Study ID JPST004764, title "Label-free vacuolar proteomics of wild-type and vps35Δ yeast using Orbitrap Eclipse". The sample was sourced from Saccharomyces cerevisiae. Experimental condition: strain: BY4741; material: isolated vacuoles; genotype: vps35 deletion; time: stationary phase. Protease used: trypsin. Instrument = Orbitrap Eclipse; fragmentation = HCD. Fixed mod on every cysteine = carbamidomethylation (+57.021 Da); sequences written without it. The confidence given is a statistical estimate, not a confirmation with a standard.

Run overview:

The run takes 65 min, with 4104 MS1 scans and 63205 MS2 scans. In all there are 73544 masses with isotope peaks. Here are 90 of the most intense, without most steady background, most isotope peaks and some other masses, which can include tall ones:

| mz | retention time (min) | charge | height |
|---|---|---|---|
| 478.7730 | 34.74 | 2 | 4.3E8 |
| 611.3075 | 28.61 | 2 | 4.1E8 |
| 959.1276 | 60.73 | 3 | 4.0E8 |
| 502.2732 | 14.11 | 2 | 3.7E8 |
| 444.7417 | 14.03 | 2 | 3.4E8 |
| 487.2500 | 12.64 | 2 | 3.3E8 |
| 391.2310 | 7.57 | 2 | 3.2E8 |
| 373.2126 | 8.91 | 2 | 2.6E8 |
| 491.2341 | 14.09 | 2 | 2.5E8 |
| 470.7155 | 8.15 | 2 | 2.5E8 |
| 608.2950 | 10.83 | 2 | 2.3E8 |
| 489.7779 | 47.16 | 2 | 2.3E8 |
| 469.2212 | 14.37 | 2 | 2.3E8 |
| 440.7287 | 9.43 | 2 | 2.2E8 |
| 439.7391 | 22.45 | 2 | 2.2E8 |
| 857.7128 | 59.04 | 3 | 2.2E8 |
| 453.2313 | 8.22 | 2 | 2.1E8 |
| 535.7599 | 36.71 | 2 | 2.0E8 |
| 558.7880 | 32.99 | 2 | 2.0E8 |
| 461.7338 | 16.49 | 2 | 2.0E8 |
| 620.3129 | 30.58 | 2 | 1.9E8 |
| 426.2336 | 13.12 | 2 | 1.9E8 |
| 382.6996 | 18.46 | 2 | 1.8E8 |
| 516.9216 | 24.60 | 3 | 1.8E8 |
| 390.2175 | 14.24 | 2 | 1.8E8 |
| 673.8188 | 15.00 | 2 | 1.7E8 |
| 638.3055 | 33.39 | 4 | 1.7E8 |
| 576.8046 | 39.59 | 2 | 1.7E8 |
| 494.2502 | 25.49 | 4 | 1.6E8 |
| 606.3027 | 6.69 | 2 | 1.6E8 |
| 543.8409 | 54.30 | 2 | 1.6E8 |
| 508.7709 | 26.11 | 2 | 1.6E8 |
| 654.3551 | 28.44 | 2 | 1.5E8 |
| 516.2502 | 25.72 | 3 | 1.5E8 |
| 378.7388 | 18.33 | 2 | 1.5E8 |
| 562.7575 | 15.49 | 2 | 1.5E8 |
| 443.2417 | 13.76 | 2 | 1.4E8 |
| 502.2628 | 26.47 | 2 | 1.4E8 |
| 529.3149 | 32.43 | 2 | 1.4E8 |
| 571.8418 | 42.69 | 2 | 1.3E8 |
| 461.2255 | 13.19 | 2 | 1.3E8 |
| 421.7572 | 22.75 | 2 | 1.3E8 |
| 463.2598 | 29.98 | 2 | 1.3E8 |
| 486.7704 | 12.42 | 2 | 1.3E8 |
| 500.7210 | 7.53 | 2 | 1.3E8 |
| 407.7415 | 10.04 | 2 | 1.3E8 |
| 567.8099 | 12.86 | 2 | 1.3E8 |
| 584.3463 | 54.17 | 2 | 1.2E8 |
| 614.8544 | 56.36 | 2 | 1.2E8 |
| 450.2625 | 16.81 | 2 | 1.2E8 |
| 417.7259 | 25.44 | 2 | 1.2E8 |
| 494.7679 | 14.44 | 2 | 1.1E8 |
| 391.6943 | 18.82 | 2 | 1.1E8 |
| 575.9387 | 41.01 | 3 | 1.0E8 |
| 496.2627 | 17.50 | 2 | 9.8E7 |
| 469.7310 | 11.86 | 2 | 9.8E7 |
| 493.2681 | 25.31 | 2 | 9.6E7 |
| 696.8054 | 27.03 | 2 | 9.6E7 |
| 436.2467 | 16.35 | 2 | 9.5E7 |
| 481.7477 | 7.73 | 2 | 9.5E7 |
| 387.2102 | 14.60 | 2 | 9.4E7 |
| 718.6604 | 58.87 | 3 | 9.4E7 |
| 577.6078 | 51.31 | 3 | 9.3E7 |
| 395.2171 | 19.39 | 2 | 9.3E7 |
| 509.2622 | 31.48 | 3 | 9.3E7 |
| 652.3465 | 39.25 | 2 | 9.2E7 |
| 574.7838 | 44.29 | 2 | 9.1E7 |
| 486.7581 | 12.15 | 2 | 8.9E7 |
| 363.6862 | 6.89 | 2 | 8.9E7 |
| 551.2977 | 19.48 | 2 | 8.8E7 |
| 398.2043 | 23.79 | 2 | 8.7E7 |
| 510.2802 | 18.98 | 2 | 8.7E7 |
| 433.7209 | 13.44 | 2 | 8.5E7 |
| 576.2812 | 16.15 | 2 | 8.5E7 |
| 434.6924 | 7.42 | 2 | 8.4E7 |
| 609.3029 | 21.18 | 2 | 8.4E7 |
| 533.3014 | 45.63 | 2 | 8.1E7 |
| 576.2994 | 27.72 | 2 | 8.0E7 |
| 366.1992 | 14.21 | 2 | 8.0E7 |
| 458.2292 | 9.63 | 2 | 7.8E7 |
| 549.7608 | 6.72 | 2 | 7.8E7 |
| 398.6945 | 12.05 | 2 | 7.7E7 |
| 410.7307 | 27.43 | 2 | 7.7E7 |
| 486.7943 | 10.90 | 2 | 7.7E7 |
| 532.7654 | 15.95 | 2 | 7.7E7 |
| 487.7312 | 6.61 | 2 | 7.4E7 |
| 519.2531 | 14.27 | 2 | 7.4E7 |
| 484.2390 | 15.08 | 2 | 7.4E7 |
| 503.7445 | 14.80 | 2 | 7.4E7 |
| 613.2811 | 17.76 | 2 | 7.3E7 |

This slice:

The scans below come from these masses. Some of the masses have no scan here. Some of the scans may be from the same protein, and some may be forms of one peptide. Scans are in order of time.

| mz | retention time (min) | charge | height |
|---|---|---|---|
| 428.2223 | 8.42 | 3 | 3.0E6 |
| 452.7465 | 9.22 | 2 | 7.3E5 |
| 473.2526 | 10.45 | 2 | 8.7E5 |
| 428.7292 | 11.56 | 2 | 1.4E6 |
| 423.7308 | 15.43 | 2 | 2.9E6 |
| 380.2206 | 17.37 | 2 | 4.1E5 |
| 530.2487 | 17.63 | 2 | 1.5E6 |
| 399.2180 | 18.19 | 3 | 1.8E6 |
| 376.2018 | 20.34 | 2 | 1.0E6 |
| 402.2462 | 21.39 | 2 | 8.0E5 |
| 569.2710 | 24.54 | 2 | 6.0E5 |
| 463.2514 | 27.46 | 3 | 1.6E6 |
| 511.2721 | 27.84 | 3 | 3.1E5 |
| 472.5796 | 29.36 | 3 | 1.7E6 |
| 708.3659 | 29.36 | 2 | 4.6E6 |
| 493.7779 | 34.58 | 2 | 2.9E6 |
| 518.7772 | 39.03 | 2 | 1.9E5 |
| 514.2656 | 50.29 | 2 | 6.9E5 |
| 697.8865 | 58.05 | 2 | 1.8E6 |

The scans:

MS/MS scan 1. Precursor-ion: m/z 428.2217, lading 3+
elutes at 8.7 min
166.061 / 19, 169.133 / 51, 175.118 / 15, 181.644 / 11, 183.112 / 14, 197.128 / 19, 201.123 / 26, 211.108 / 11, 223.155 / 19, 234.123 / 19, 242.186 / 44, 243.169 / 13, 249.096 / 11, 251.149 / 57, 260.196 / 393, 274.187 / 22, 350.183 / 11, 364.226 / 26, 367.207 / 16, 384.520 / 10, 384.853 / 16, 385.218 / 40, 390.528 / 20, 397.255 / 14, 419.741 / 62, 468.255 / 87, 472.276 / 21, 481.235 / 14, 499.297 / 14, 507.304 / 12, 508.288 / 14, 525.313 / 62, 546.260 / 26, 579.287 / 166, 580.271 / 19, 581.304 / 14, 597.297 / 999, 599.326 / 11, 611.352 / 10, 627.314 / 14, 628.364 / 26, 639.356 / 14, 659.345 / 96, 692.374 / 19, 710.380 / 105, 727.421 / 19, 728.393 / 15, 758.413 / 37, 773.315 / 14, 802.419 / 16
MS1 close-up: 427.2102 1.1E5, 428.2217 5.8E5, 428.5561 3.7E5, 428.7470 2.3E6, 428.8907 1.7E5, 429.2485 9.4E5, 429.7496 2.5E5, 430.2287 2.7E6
Call: LHTEYNQHIK
Reliability: 0.99
Alternatives: none found
Source protein: Nucleoporin NIC96 (NIC96, P34077)
Annotated peaks:
  223.155 a2
  242.186 y2-H2O
  243.169 y2-NH3
  251.149 b2
  260.196 y2
  390.528 y9^3+
  397.255 y3
  481.235 b4
  507.304 y4-H2O
  508.288 y4-NH3
  525.313 y4
  639.356 y5
  802.419 y6
Apparently also in the isolation window: EVRPDIK/2 at m/z 428.75, with b3 385.218, y4 472.276, b5 597.297, b6 710.380

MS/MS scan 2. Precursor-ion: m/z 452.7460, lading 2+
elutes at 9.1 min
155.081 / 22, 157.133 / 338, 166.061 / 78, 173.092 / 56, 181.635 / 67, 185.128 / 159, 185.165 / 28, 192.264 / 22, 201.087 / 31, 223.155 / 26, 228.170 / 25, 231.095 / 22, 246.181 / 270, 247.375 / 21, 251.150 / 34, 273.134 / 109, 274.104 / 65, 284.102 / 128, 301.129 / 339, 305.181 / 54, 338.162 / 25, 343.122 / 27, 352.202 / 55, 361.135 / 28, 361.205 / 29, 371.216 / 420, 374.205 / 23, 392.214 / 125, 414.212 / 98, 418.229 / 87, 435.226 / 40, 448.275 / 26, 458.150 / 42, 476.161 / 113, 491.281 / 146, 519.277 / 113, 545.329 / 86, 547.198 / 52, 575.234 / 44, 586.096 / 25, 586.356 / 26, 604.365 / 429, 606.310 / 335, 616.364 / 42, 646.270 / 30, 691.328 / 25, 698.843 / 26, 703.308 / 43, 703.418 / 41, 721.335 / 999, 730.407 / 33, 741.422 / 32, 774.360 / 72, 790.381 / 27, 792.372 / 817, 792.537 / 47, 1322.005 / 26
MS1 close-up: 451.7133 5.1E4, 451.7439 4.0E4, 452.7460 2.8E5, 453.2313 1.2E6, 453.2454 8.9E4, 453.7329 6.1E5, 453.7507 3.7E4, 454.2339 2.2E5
Call: YHLVSGTK
Reliability: 0.99
Alternatives: none found
Source protein: Protein phosphatase 2C homolog 4 (PTC4, P38089)
Annotated peaks:
  273.134 a2
  301.129 b2
  305.181 y3
  371.216 y7^2+
  374.205 y4-H2O
  392.214 y4
  414.212 b3
  491.281 y5
  586.356 y6-H2O
  604.365 y6
  741.422 y7
Apparently also in the isolation window: LADSTGDVK/2 at m/z 453.23, with b2 185.128, y2 246.181, y3 361.205, y4 418.229, y5 519.277, y6 606.310, y7 721.335, y8 792.372

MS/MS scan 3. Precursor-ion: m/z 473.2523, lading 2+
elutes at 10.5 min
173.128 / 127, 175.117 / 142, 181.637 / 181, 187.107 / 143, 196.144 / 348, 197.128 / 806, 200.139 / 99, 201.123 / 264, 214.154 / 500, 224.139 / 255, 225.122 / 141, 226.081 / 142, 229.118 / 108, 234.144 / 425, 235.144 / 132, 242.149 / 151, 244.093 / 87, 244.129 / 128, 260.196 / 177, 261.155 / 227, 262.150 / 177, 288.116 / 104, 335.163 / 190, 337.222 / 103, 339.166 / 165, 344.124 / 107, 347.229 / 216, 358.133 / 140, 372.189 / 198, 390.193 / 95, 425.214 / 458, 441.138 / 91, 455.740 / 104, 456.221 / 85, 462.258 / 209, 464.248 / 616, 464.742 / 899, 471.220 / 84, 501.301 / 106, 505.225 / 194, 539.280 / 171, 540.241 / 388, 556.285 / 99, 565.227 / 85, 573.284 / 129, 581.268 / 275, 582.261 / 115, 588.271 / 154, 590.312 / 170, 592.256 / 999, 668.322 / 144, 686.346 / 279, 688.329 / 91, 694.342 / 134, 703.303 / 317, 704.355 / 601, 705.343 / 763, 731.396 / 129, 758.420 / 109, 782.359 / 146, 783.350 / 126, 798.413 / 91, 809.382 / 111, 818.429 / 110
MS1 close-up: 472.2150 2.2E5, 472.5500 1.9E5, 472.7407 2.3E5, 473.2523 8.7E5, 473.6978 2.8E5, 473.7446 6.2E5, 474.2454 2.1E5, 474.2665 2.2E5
Call: QLNQDLSK
Reliability: 0.99
Alternatives: none found
Source protein: Sorting nexin-41 (SNX41, Q04053)
Annotated peaks:
  214.154 a2
  224.139 b2-H2O
  225.122 b2-NH3
  234.144 y2
  242.149 b2
  339.166 b3-NH3
  347.229 y3
  358.133 internal-NQD
  462.258 y4
  464.248 precursor-H2O^2+
  464.742 precursor-NH3^2+
  471.220 internal-LNQD
  573.284 y5-NH3
  581.268 b5-H2O
  590.312 y5
  686.346 y6-H2O
  694.342 b6-H2O
  704.355 y6
  782.359 b7-NH3

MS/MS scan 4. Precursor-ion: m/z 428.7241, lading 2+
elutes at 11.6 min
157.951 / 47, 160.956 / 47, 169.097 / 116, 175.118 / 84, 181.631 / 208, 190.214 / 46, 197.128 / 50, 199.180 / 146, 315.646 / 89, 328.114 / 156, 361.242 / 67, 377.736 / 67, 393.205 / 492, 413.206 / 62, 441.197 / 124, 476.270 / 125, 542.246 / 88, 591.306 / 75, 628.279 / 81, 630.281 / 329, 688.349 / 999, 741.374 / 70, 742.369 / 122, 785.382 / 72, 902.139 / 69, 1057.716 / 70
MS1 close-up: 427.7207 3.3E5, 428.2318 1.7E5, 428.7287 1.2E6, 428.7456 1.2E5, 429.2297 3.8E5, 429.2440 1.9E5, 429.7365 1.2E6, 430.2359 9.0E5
Call: APPDDLTK
Reliability: 0.99
Alternatives: none found
Source protein: Histone-lysine N-methyltransferase, H3 lysine-36 specific (SET2, P46995)
Annotated peaks:
  169.097 b2
  328.114 internal-PDD
  361.242 y3
  393.205 y7^2+
  441.197 internal-PDDL
  476.270 y4
  542.246 internal-PDDLT
  688.349 y6

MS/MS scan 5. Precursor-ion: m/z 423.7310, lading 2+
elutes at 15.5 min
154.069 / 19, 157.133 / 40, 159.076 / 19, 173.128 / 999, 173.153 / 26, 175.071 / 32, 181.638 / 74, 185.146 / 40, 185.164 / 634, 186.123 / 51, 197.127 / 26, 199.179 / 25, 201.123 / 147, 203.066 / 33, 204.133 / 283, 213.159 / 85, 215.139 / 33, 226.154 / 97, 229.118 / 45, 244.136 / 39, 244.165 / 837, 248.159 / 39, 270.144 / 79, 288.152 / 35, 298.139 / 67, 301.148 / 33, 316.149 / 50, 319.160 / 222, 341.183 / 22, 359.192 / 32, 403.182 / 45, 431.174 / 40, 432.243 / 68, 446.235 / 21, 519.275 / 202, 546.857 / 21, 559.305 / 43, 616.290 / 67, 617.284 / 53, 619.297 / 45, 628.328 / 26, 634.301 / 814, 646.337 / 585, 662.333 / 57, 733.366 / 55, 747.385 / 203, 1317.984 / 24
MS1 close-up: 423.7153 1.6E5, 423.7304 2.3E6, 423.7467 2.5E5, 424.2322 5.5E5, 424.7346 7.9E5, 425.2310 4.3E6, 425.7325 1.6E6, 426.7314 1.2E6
Call: SISSLDPK
Reliability: 0.90
Alternatives: none found
Source protein: Nucleoporin NIC96 (NIC96, P34077)
Annotated peaks:
  173.128 a2
  175.071 internal-SS
  201.123 b2
  226.154 y2-H2O
  229.118 internal-LD
  244.165 y2
  270.144 b3-H2O
  288.152 b3
  298.139 internal-SLD-H2O
  316.149 internal-SLD
  341.183 y3-H2O
  359.192 y3
  403.182 internal-SSLD
  559.305 y5
  628.328 y6-H2O
  646.337 y6

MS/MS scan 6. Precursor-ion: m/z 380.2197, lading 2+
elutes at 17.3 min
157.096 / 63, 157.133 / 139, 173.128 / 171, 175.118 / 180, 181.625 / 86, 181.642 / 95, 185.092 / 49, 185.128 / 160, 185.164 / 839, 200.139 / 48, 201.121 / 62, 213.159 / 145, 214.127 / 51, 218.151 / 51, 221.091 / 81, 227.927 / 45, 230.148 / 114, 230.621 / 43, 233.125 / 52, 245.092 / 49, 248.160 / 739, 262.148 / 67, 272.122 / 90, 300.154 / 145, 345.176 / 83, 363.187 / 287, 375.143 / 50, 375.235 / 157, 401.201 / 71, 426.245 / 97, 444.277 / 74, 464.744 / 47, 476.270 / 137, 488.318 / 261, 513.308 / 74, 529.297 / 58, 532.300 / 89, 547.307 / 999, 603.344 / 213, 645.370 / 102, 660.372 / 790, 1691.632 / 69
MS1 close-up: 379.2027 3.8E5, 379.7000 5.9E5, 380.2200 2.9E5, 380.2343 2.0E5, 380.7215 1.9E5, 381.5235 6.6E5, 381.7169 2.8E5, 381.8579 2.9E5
Call: VGDLISR
Reliability: 0.99
Alternatives: none found
Source protein: ATP-dependent permease MDL1, mitochondrial (MDL1, P33310) (or a close relative)
Annotated peaks:
  157.096 b2
  175.118 y1
  262.148 y2
  272.122 b3
  375.235 y3
  488.318 y4
  603.344 y5
  660.372 y6

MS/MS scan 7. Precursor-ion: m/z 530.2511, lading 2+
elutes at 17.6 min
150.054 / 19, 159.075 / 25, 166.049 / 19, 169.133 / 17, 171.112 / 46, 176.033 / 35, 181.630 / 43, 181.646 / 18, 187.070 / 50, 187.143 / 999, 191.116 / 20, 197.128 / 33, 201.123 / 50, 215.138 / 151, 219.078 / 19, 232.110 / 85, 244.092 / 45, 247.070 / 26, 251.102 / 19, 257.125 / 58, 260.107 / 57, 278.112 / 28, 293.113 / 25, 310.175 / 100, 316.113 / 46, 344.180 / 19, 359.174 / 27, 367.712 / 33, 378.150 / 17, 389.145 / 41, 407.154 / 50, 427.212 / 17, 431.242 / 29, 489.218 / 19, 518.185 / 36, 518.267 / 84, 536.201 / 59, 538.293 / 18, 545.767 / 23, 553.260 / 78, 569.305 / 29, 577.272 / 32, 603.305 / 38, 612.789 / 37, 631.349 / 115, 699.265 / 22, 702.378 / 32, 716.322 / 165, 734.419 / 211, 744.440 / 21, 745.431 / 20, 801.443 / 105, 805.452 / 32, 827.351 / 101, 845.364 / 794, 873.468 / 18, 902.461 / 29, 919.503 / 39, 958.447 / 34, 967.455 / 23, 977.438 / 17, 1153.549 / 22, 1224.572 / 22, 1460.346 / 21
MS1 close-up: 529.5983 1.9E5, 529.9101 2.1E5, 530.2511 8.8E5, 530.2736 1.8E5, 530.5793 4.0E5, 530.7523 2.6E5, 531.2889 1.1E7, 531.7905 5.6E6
Call: TIEYNEYK
Reliability: 0.99
Alternatives: none found
Source protein: Protein phosphatase 2C homolog 4 (PTC4, P38089)
Annotated peaks:
  187.143 a2
  197.128 b2-H2O
  215.138 b2
  244.092 internal-NE
  278.112 internal-YN
  293.113 internal-EY
  310.175 y2
  344.180 b3
  389.145 internal-EYN-H2O
  407.154 internal-EYN
  553.260 y4
  716.322 y5
  827.351 y6-H2O
  845.364 y6
  958.447 y7
Apparently also in the isolation window: CVVVGDGAVGK/2 at m/z 530.77, with b2 260.107, b3 359.174, y7 603.305, y8 702.378, y9 801.443

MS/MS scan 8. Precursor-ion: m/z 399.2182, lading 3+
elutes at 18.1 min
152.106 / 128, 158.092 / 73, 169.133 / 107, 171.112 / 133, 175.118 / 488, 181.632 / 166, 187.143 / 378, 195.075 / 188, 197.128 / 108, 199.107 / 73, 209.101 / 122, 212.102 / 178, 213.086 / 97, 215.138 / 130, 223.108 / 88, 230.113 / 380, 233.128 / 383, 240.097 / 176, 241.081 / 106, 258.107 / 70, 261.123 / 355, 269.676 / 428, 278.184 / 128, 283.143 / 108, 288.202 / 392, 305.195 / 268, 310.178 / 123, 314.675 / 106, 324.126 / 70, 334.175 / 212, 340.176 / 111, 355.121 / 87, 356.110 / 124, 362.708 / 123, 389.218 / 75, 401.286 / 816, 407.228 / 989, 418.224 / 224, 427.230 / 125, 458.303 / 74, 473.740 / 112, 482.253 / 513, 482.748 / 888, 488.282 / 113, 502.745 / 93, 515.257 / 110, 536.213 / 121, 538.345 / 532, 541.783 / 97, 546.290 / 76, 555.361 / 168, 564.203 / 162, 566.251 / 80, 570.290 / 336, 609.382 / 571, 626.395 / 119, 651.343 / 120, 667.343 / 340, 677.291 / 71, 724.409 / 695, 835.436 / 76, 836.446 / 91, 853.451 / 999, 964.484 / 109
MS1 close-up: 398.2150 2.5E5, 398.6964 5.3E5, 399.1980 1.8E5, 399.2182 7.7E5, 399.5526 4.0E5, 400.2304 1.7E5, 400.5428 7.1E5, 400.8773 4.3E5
Call: LTQEDAHLIR
Reliability: 0.99
Alternatives: none found
Source protein: Protein phosphatase 2C homolog 4 (PTC4, P38089)
Annotated peaks:
  158.092 y1-NH3
  175.118 y1
  187.143 a2
  197.128 b2-H2O
  209.101 internal-AH
  212.102 internal-TQ-H2O
  215.138 b2
  230.113 internal-TQ
  240.097 internal-QE-H2O
  258.107 internal-QE
  269.676 y4^2+
  288.202 y2
  305.195 y5^2+
  362.708 y6^2+
  401.286 y3
  418.224 y7-H2O^2+
  427.230 y7^2+
  482.253 y8-H2O^2+
  482.748 y8-NH3^2+
  538.345 y4
  541.783 y9^2+
  609.382 y5
  724.409 y6
  835.436 y7-H2O
  853.451 y7
  964.484 y8-NH3

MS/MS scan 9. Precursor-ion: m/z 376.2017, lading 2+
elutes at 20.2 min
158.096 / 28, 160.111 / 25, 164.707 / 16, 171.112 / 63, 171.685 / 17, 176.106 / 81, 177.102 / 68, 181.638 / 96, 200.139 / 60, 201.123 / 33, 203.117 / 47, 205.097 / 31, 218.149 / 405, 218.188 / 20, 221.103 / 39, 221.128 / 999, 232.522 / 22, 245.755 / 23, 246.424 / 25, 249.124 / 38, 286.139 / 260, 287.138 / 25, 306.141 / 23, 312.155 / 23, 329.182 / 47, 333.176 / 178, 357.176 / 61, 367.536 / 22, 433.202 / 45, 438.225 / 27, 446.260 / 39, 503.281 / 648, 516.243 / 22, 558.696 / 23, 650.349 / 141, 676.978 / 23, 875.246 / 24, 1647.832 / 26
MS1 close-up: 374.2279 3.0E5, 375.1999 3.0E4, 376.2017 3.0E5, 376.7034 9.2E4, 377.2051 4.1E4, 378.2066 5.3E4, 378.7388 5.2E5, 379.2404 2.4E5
Call: TFGLDAK
Reliability: 0.99
Alternatives: none found
Source protein: Heat shock protein homolog SSE1 (SSE1, P32589)
Annotated peaks:
  171.112 internal-GL
  177.102 internal-FG-CO
  200.139 y2-H2O
  201.123 y2-NH3
  205.097 internal-FG
  218.149 y2
  221.128 a2
  249.124 b2
  286.139 internal-GLD
  306.141 b3
  333.176 y3
  357.176 internal-GLDA
  446.260 y4
  503.281 y5
  516.243 b5-H2O
  650.349 y6

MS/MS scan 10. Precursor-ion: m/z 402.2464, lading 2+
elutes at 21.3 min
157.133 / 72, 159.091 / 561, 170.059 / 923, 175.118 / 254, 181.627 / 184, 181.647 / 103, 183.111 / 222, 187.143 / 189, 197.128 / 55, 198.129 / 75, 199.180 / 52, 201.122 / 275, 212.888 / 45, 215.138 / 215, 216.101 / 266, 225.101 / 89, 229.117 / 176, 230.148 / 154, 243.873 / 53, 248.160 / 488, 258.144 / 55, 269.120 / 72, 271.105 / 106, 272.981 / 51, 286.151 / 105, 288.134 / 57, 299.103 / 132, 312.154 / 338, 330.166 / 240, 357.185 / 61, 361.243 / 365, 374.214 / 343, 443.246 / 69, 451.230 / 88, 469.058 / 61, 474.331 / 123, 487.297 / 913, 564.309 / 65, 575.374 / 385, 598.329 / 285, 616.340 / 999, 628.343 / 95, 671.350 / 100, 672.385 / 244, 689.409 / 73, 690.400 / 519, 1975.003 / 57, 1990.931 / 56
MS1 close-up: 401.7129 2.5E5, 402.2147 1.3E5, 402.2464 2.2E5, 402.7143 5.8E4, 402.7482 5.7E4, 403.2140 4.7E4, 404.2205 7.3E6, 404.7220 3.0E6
Call: LDTIITK
Reliability: 0.99
Alternatives: none found
Source protein: Protein phosphatase 2C homolog 4 (PTC4, P38089)
Annotated peaks:
  201.122 a2
  229.117 b2
  230.148 y2-H2O
  248.160 y2
  312.154 b3-H2O
  330.166 b3
  361.243 y3
  443.246 b4
  474.331 y4
  575.374 y5
  672.385 y6-H2O
  690.400 y6

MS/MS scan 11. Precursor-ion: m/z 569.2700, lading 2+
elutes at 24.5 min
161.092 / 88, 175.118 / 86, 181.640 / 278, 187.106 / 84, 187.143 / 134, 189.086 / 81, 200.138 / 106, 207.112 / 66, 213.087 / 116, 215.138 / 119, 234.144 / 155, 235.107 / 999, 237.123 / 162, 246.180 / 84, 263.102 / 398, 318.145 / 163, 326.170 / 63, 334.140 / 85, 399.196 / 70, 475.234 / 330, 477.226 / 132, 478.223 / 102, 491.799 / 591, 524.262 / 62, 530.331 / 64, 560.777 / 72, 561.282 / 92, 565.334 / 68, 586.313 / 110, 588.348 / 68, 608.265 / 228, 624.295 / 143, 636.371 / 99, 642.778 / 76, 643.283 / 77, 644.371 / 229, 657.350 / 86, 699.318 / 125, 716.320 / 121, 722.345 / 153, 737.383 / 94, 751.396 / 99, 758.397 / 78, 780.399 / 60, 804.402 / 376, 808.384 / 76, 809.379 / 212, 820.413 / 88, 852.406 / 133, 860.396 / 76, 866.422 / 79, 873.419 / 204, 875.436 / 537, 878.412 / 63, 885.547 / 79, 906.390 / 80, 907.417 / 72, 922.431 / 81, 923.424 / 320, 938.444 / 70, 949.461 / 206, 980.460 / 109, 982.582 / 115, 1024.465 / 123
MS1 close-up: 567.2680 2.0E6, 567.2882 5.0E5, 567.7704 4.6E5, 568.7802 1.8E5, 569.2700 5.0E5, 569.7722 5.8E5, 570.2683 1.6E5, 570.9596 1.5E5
Call: DFACNGNIVK
Reliability: 0.99
Alternatives: none found
Source protein: Eukaryotic translation initiation factor eIF-1 (SUI1, P32911)
Annotated peaks:
  235.107 a2
  246.180 y2
  263.102 b2
  334.140 b3
  399.196 internal-NGNI
  530.331 y5
  644.371 y6
  804.402 y7
  875.436 y8

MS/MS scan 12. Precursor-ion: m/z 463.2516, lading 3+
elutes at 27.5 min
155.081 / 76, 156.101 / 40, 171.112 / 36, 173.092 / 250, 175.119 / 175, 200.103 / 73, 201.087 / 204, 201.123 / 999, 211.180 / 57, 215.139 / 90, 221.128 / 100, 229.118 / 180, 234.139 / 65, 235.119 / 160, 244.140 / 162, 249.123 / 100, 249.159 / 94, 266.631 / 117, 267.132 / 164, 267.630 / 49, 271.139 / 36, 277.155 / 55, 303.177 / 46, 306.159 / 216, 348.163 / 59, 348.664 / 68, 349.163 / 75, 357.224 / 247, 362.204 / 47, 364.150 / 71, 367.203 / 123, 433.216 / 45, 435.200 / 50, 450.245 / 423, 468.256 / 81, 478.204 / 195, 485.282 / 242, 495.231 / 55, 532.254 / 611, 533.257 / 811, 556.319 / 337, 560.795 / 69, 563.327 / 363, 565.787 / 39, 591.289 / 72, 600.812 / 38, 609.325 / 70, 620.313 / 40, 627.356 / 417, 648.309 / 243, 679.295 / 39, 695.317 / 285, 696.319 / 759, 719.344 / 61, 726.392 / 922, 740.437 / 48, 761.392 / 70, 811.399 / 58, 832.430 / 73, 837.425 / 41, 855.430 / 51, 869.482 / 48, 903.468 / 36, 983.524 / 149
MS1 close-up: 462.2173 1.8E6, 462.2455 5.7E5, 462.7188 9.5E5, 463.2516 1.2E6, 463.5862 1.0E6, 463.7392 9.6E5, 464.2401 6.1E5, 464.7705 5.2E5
Call: IGCFIQIPNLGR
Reliability: 0.75
Alternatives: none found
Source protein: Nuclear fusion protein BIK1 (BIK1, P11709), if the peptide is right
Annotated peaks:
  171.112 b2
  175.119 y1
  478.204 b4
  556.319 y5
  591.289 b5
  600.812 y10-NH3^2+
  609.325 y10^2+
  719.344 b6
  832.430 b7

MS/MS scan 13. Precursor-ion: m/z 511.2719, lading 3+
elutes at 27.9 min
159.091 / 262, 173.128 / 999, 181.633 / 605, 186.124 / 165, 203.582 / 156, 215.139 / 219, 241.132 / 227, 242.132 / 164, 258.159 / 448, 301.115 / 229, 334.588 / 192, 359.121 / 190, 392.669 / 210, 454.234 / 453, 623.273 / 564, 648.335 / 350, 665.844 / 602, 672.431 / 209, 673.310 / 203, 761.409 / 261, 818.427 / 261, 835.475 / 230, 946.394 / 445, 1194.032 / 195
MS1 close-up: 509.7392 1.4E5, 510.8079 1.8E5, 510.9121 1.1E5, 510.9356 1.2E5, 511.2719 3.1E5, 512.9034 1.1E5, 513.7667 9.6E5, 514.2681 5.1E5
Call: unknown

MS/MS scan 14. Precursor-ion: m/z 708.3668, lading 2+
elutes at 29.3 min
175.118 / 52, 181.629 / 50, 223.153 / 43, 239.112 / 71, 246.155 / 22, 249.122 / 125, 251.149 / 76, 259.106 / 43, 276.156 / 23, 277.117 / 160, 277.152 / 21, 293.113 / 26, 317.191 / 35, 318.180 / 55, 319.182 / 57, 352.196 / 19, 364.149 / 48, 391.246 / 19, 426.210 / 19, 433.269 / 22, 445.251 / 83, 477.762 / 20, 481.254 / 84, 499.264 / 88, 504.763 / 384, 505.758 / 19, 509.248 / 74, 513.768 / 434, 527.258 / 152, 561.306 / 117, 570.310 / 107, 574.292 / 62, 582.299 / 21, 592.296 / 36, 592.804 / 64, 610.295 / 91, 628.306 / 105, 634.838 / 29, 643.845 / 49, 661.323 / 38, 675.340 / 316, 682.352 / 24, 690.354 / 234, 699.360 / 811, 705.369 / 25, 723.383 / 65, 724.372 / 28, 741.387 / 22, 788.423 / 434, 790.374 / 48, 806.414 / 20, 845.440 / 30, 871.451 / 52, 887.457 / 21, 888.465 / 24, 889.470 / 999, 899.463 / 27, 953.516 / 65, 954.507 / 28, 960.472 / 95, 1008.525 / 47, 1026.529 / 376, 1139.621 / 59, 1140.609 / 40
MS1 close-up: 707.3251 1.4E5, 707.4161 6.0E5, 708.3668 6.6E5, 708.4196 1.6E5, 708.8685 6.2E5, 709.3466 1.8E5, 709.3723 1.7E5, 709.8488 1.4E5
Call: EFLHTITEQAAR
Reliability: 0.99
Alternatives: none found
Source protein: Nucleoporin NIC96 (NIC96, P34077)
Annotated peaks:
  175.118 y1
  223.153 internal-LH-CO
  239.112 internal-HT
  246.155 y2
  249.122 a2
  251.149 internal-LH
  259.106 b2-H2O
  277.117 b2
  317.191 y3
  352.196 internal-LHT
  445.251 y4
  499.264 a4
  504.763 y9-H2O^2+
  509.248 b4-H2O
  513.768 y9^2+
  527.258 b4
  561.306 y10-H2O^2+
  570.310 y10^2+
  574.292 y5
  610.295 b5-H2O
  628.306 b5
  634.838 y11-H2O^2+
  643.845 y11^2+
  675.340 y6
  699.360 precursor-H2O^2+
  723.383 b6-H2O
  741.387 b6
  788.423 y7
  871.451 y8-H2O
  889.470 y8
  1008.525 y9-H2O
  1026.529 y9
  1139.621 y10

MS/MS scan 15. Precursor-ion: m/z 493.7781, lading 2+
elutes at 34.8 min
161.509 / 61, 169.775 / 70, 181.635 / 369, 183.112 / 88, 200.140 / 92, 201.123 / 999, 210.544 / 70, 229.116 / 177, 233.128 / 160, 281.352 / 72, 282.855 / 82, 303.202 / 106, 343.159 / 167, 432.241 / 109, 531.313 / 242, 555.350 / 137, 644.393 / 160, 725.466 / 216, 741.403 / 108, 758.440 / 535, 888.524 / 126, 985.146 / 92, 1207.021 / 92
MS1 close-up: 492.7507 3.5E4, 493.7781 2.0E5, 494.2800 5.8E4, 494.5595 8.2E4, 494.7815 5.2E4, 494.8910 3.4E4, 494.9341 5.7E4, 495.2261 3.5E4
Call: DINIVEVGK
Reliability: 0.99
Alternatives: none found
Source protein: Nucleoporin NIC96 (NIC96, P34077)
Annotated peaks:
  201.123 a2
  229.116 b2
  303.202 y3
  343.159 b3
  432.241 y4
  531.313 y5
  644.393 y6
  741.403 y7-NH3
  758.440 y7

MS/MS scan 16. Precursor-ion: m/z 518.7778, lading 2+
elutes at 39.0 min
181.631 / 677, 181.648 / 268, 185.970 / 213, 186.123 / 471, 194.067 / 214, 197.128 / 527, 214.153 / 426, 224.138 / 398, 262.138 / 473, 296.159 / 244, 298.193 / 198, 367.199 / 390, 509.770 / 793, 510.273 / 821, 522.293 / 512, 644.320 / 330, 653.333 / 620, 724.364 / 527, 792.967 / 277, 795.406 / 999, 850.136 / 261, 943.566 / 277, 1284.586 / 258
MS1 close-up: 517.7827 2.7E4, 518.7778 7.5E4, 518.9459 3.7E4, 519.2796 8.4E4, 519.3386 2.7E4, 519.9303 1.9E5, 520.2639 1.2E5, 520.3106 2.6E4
Call: QLAAMFIDK
Reliability: 0.99
Alternatives: none found
Source protein: Heat shock protein homolog SSE1 (SSE1, P32589)
Annotated peaks:
  214.153 a2
  224.138 b2-H2O
  262.138 y2
  296.159 b3-NH3
  367.199 b4-NH3
  509.770 precursor-H2O^2+
  510.273 precursor-H2O^2+ M+1
  522.293 y4
  644.320 b6-H2O
  653.333 y5
  724.364 y6
  795.406 y7

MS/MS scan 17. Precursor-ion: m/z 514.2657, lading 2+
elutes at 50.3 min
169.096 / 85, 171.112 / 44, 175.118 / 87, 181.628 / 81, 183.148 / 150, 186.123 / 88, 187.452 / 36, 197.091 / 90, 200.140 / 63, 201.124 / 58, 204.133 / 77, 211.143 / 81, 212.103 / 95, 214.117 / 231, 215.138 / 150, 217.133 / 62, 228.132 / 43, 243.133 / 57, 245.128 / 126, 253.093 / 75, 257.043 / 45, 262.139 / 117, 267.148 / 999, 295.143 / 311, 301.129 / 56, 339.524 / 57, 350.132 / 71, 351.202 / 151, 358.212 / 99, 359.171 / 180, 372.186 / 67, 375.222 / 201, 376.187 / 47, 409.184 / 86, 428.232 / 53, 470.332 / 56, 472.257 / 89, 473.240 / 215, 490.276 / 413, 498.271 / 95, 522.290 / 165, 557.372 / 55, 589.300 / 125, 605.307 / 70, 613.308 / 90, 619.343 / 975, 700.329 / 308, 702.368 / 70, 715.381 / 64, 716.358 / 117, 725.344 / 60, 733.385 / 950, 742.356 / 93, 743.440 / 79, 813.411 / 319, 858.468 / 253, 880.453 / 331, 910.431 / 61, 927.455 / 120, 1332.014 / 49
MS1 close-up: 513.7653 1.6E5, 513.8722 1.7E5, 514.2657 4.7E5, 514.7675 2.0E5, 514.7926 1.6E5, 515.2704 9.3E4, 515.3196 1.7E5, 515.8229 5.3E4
Call: FFNPFIDK
Reliability: 0.99
Alternatives: none found
Source protein: Protein phosphatase 2C homolog 4 (PTC4, P38089)
Annotated peaks:
  212.103 internal-NP
  217.133 internal-PF-CO
  245.128 internal-PF
  262.139 y2
  267.148 a2
  295.143 b2
  358.212 internal-PFI
  359.171 internal-FNP
  375.222 y3
  376.187 internal-FID
  409.184 b3
  472.257 internal-NPFI
  473.240 internal-PFID
  522.290 y4
  619.343 y5
  715.381 y6-H2O
  716.358 y6-NH3
  733.385 y6
  880.453 y7

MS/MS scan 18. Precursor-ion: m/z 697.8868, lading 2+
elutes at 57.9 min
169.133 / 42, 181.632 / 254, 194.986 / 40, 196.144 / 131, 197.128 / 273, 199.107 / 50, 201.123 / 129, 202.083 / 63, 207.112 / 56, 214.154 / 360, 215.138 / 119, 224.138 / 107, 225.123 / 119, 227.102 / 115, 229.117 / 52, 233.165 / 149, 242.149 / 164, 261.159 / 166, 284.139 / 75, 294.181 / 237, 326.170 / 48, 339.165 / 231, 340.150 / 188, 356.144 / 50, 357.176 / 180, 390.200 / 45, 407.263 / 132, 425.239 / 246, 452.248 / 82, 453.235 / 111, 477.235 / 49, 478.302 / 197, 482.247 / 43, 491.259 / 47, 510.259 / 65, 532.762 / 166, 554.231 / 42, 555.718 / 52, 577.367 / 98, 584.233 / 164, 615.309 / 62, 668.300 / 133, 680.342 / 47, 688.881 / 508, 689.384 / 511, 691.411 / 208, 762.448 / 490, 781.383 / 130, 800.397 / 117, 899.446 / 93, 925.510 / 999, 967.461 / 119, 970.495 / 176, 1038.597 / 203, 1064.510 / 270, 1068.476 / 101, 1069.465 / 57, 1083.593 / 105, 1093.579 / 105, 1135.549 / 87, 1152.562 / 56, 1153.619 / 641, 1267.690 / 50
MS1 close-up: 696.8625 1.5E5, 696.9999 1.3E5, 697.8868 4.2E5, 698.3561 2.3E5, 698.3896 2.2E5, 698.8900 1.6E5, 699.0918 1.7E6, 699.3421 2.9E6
Call: QLDIYANVALFK
Reliability: 0.99
Alternatives: none found
Source protein: Isocitrate dehydrogenase [NAD] subunit 1, mitochondrial (IDH1, P28834)
Annotated peaks:
  201.123 internal-LD-CO
  214.154 a2
  224.138 b2-H2O
  225.123 b2-NH3
  229.117 internal-LD
  233.165 internal-LF-CO
  242.149 b2
  261.159 internal-LF
  294.181 y2
  339.165 b3-H2O
  340.150 b3-NH3
  357.176 b3
  407.263 y3
  452.248 b4-H2O
  453.235 b4-NH3
  478.302 y4
  577.367 y5
  615.309 b5-H2O
  688.881 precursor-H2O^2+
  689.384 precursor-H2O^2+ M+1
  691.411 y6
  762.448 y7
  800.397 b7-H2O
  925.510 y8
  970.495 b9-H2O
  1038.597 y9
  1153.619 y10

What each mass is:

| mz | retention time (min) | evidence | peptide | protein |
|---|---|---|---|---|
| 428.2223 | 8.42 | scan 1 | LHTEYNQHIK | NIC96 |
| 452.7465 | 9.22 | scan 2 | YHLVSGTK | PTC4 |
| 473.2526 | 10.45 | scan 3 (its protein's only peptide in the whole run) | QLNQDLSK | SNX41 (rests on one peptide) |
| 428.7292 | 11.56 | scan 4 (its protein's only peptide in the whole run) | APPDDLTK | SET2 (rests on one peptide) |
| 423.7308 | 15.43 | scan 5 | SISSLDPK | NIC96 |
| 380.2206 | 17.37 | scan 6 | VGDLISR | MDL1 (or a close relative) |
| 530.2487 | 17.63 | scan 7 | TIEYNEYK | PTC4 |
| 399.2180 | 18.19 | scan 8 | LTQEDAHLIR | PTC4 |
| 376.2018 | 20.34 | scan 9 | TFGLDAK | SSE1 |
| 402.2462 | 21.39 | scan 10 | LDTIITK | PTC4 |
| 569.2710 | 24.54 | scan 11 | DFACNGNIVK | SUI1 |
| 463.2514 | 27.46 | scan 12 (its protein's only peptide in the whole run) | IGCFIQIPNLGR (uncertain) | BIK1, if the peptide is right (rests on one peptide) |
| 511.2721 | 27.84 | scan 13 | no label | - |
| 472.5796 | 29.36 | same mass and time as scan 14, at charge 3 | EFLHTITEQAAR | NIC96 |
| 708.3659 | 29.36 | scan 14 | EFLHTITEQAAR | NIC96 |
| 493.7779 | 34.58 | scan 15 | DINIVEVGK | NIC96 |
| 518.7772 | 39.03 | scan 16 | QLAAMFIDK | SSE1 |
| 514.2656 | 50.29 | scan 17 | FFNPFIDK | PTC4 |
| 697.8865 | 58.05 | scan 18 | QLDIYANVALFK | IDH1 |

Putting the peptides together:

- Scans 1, 5, 14 and 15: 4 peptides of Nucleoporin NIC96 (NIC96, P34077). These scans cover residues 174-181, 267-275, 390-399 and 618-629 of its 839 residues.
- Scans 2, 7, 8, 10 and 17: 5 peptides of Protein phosphatase 2C homolog 4 (PTC4, P38089). These scans cover residues 13-20, 44-53, 63-70 and 327-341 of its 393 residues.
- Scans 9 and 16: 2 peptides of Heat shock protein homolog SSE1 (SSE1, P32589). These scans cover residues 117-125 and 539-545 of its 693 residues.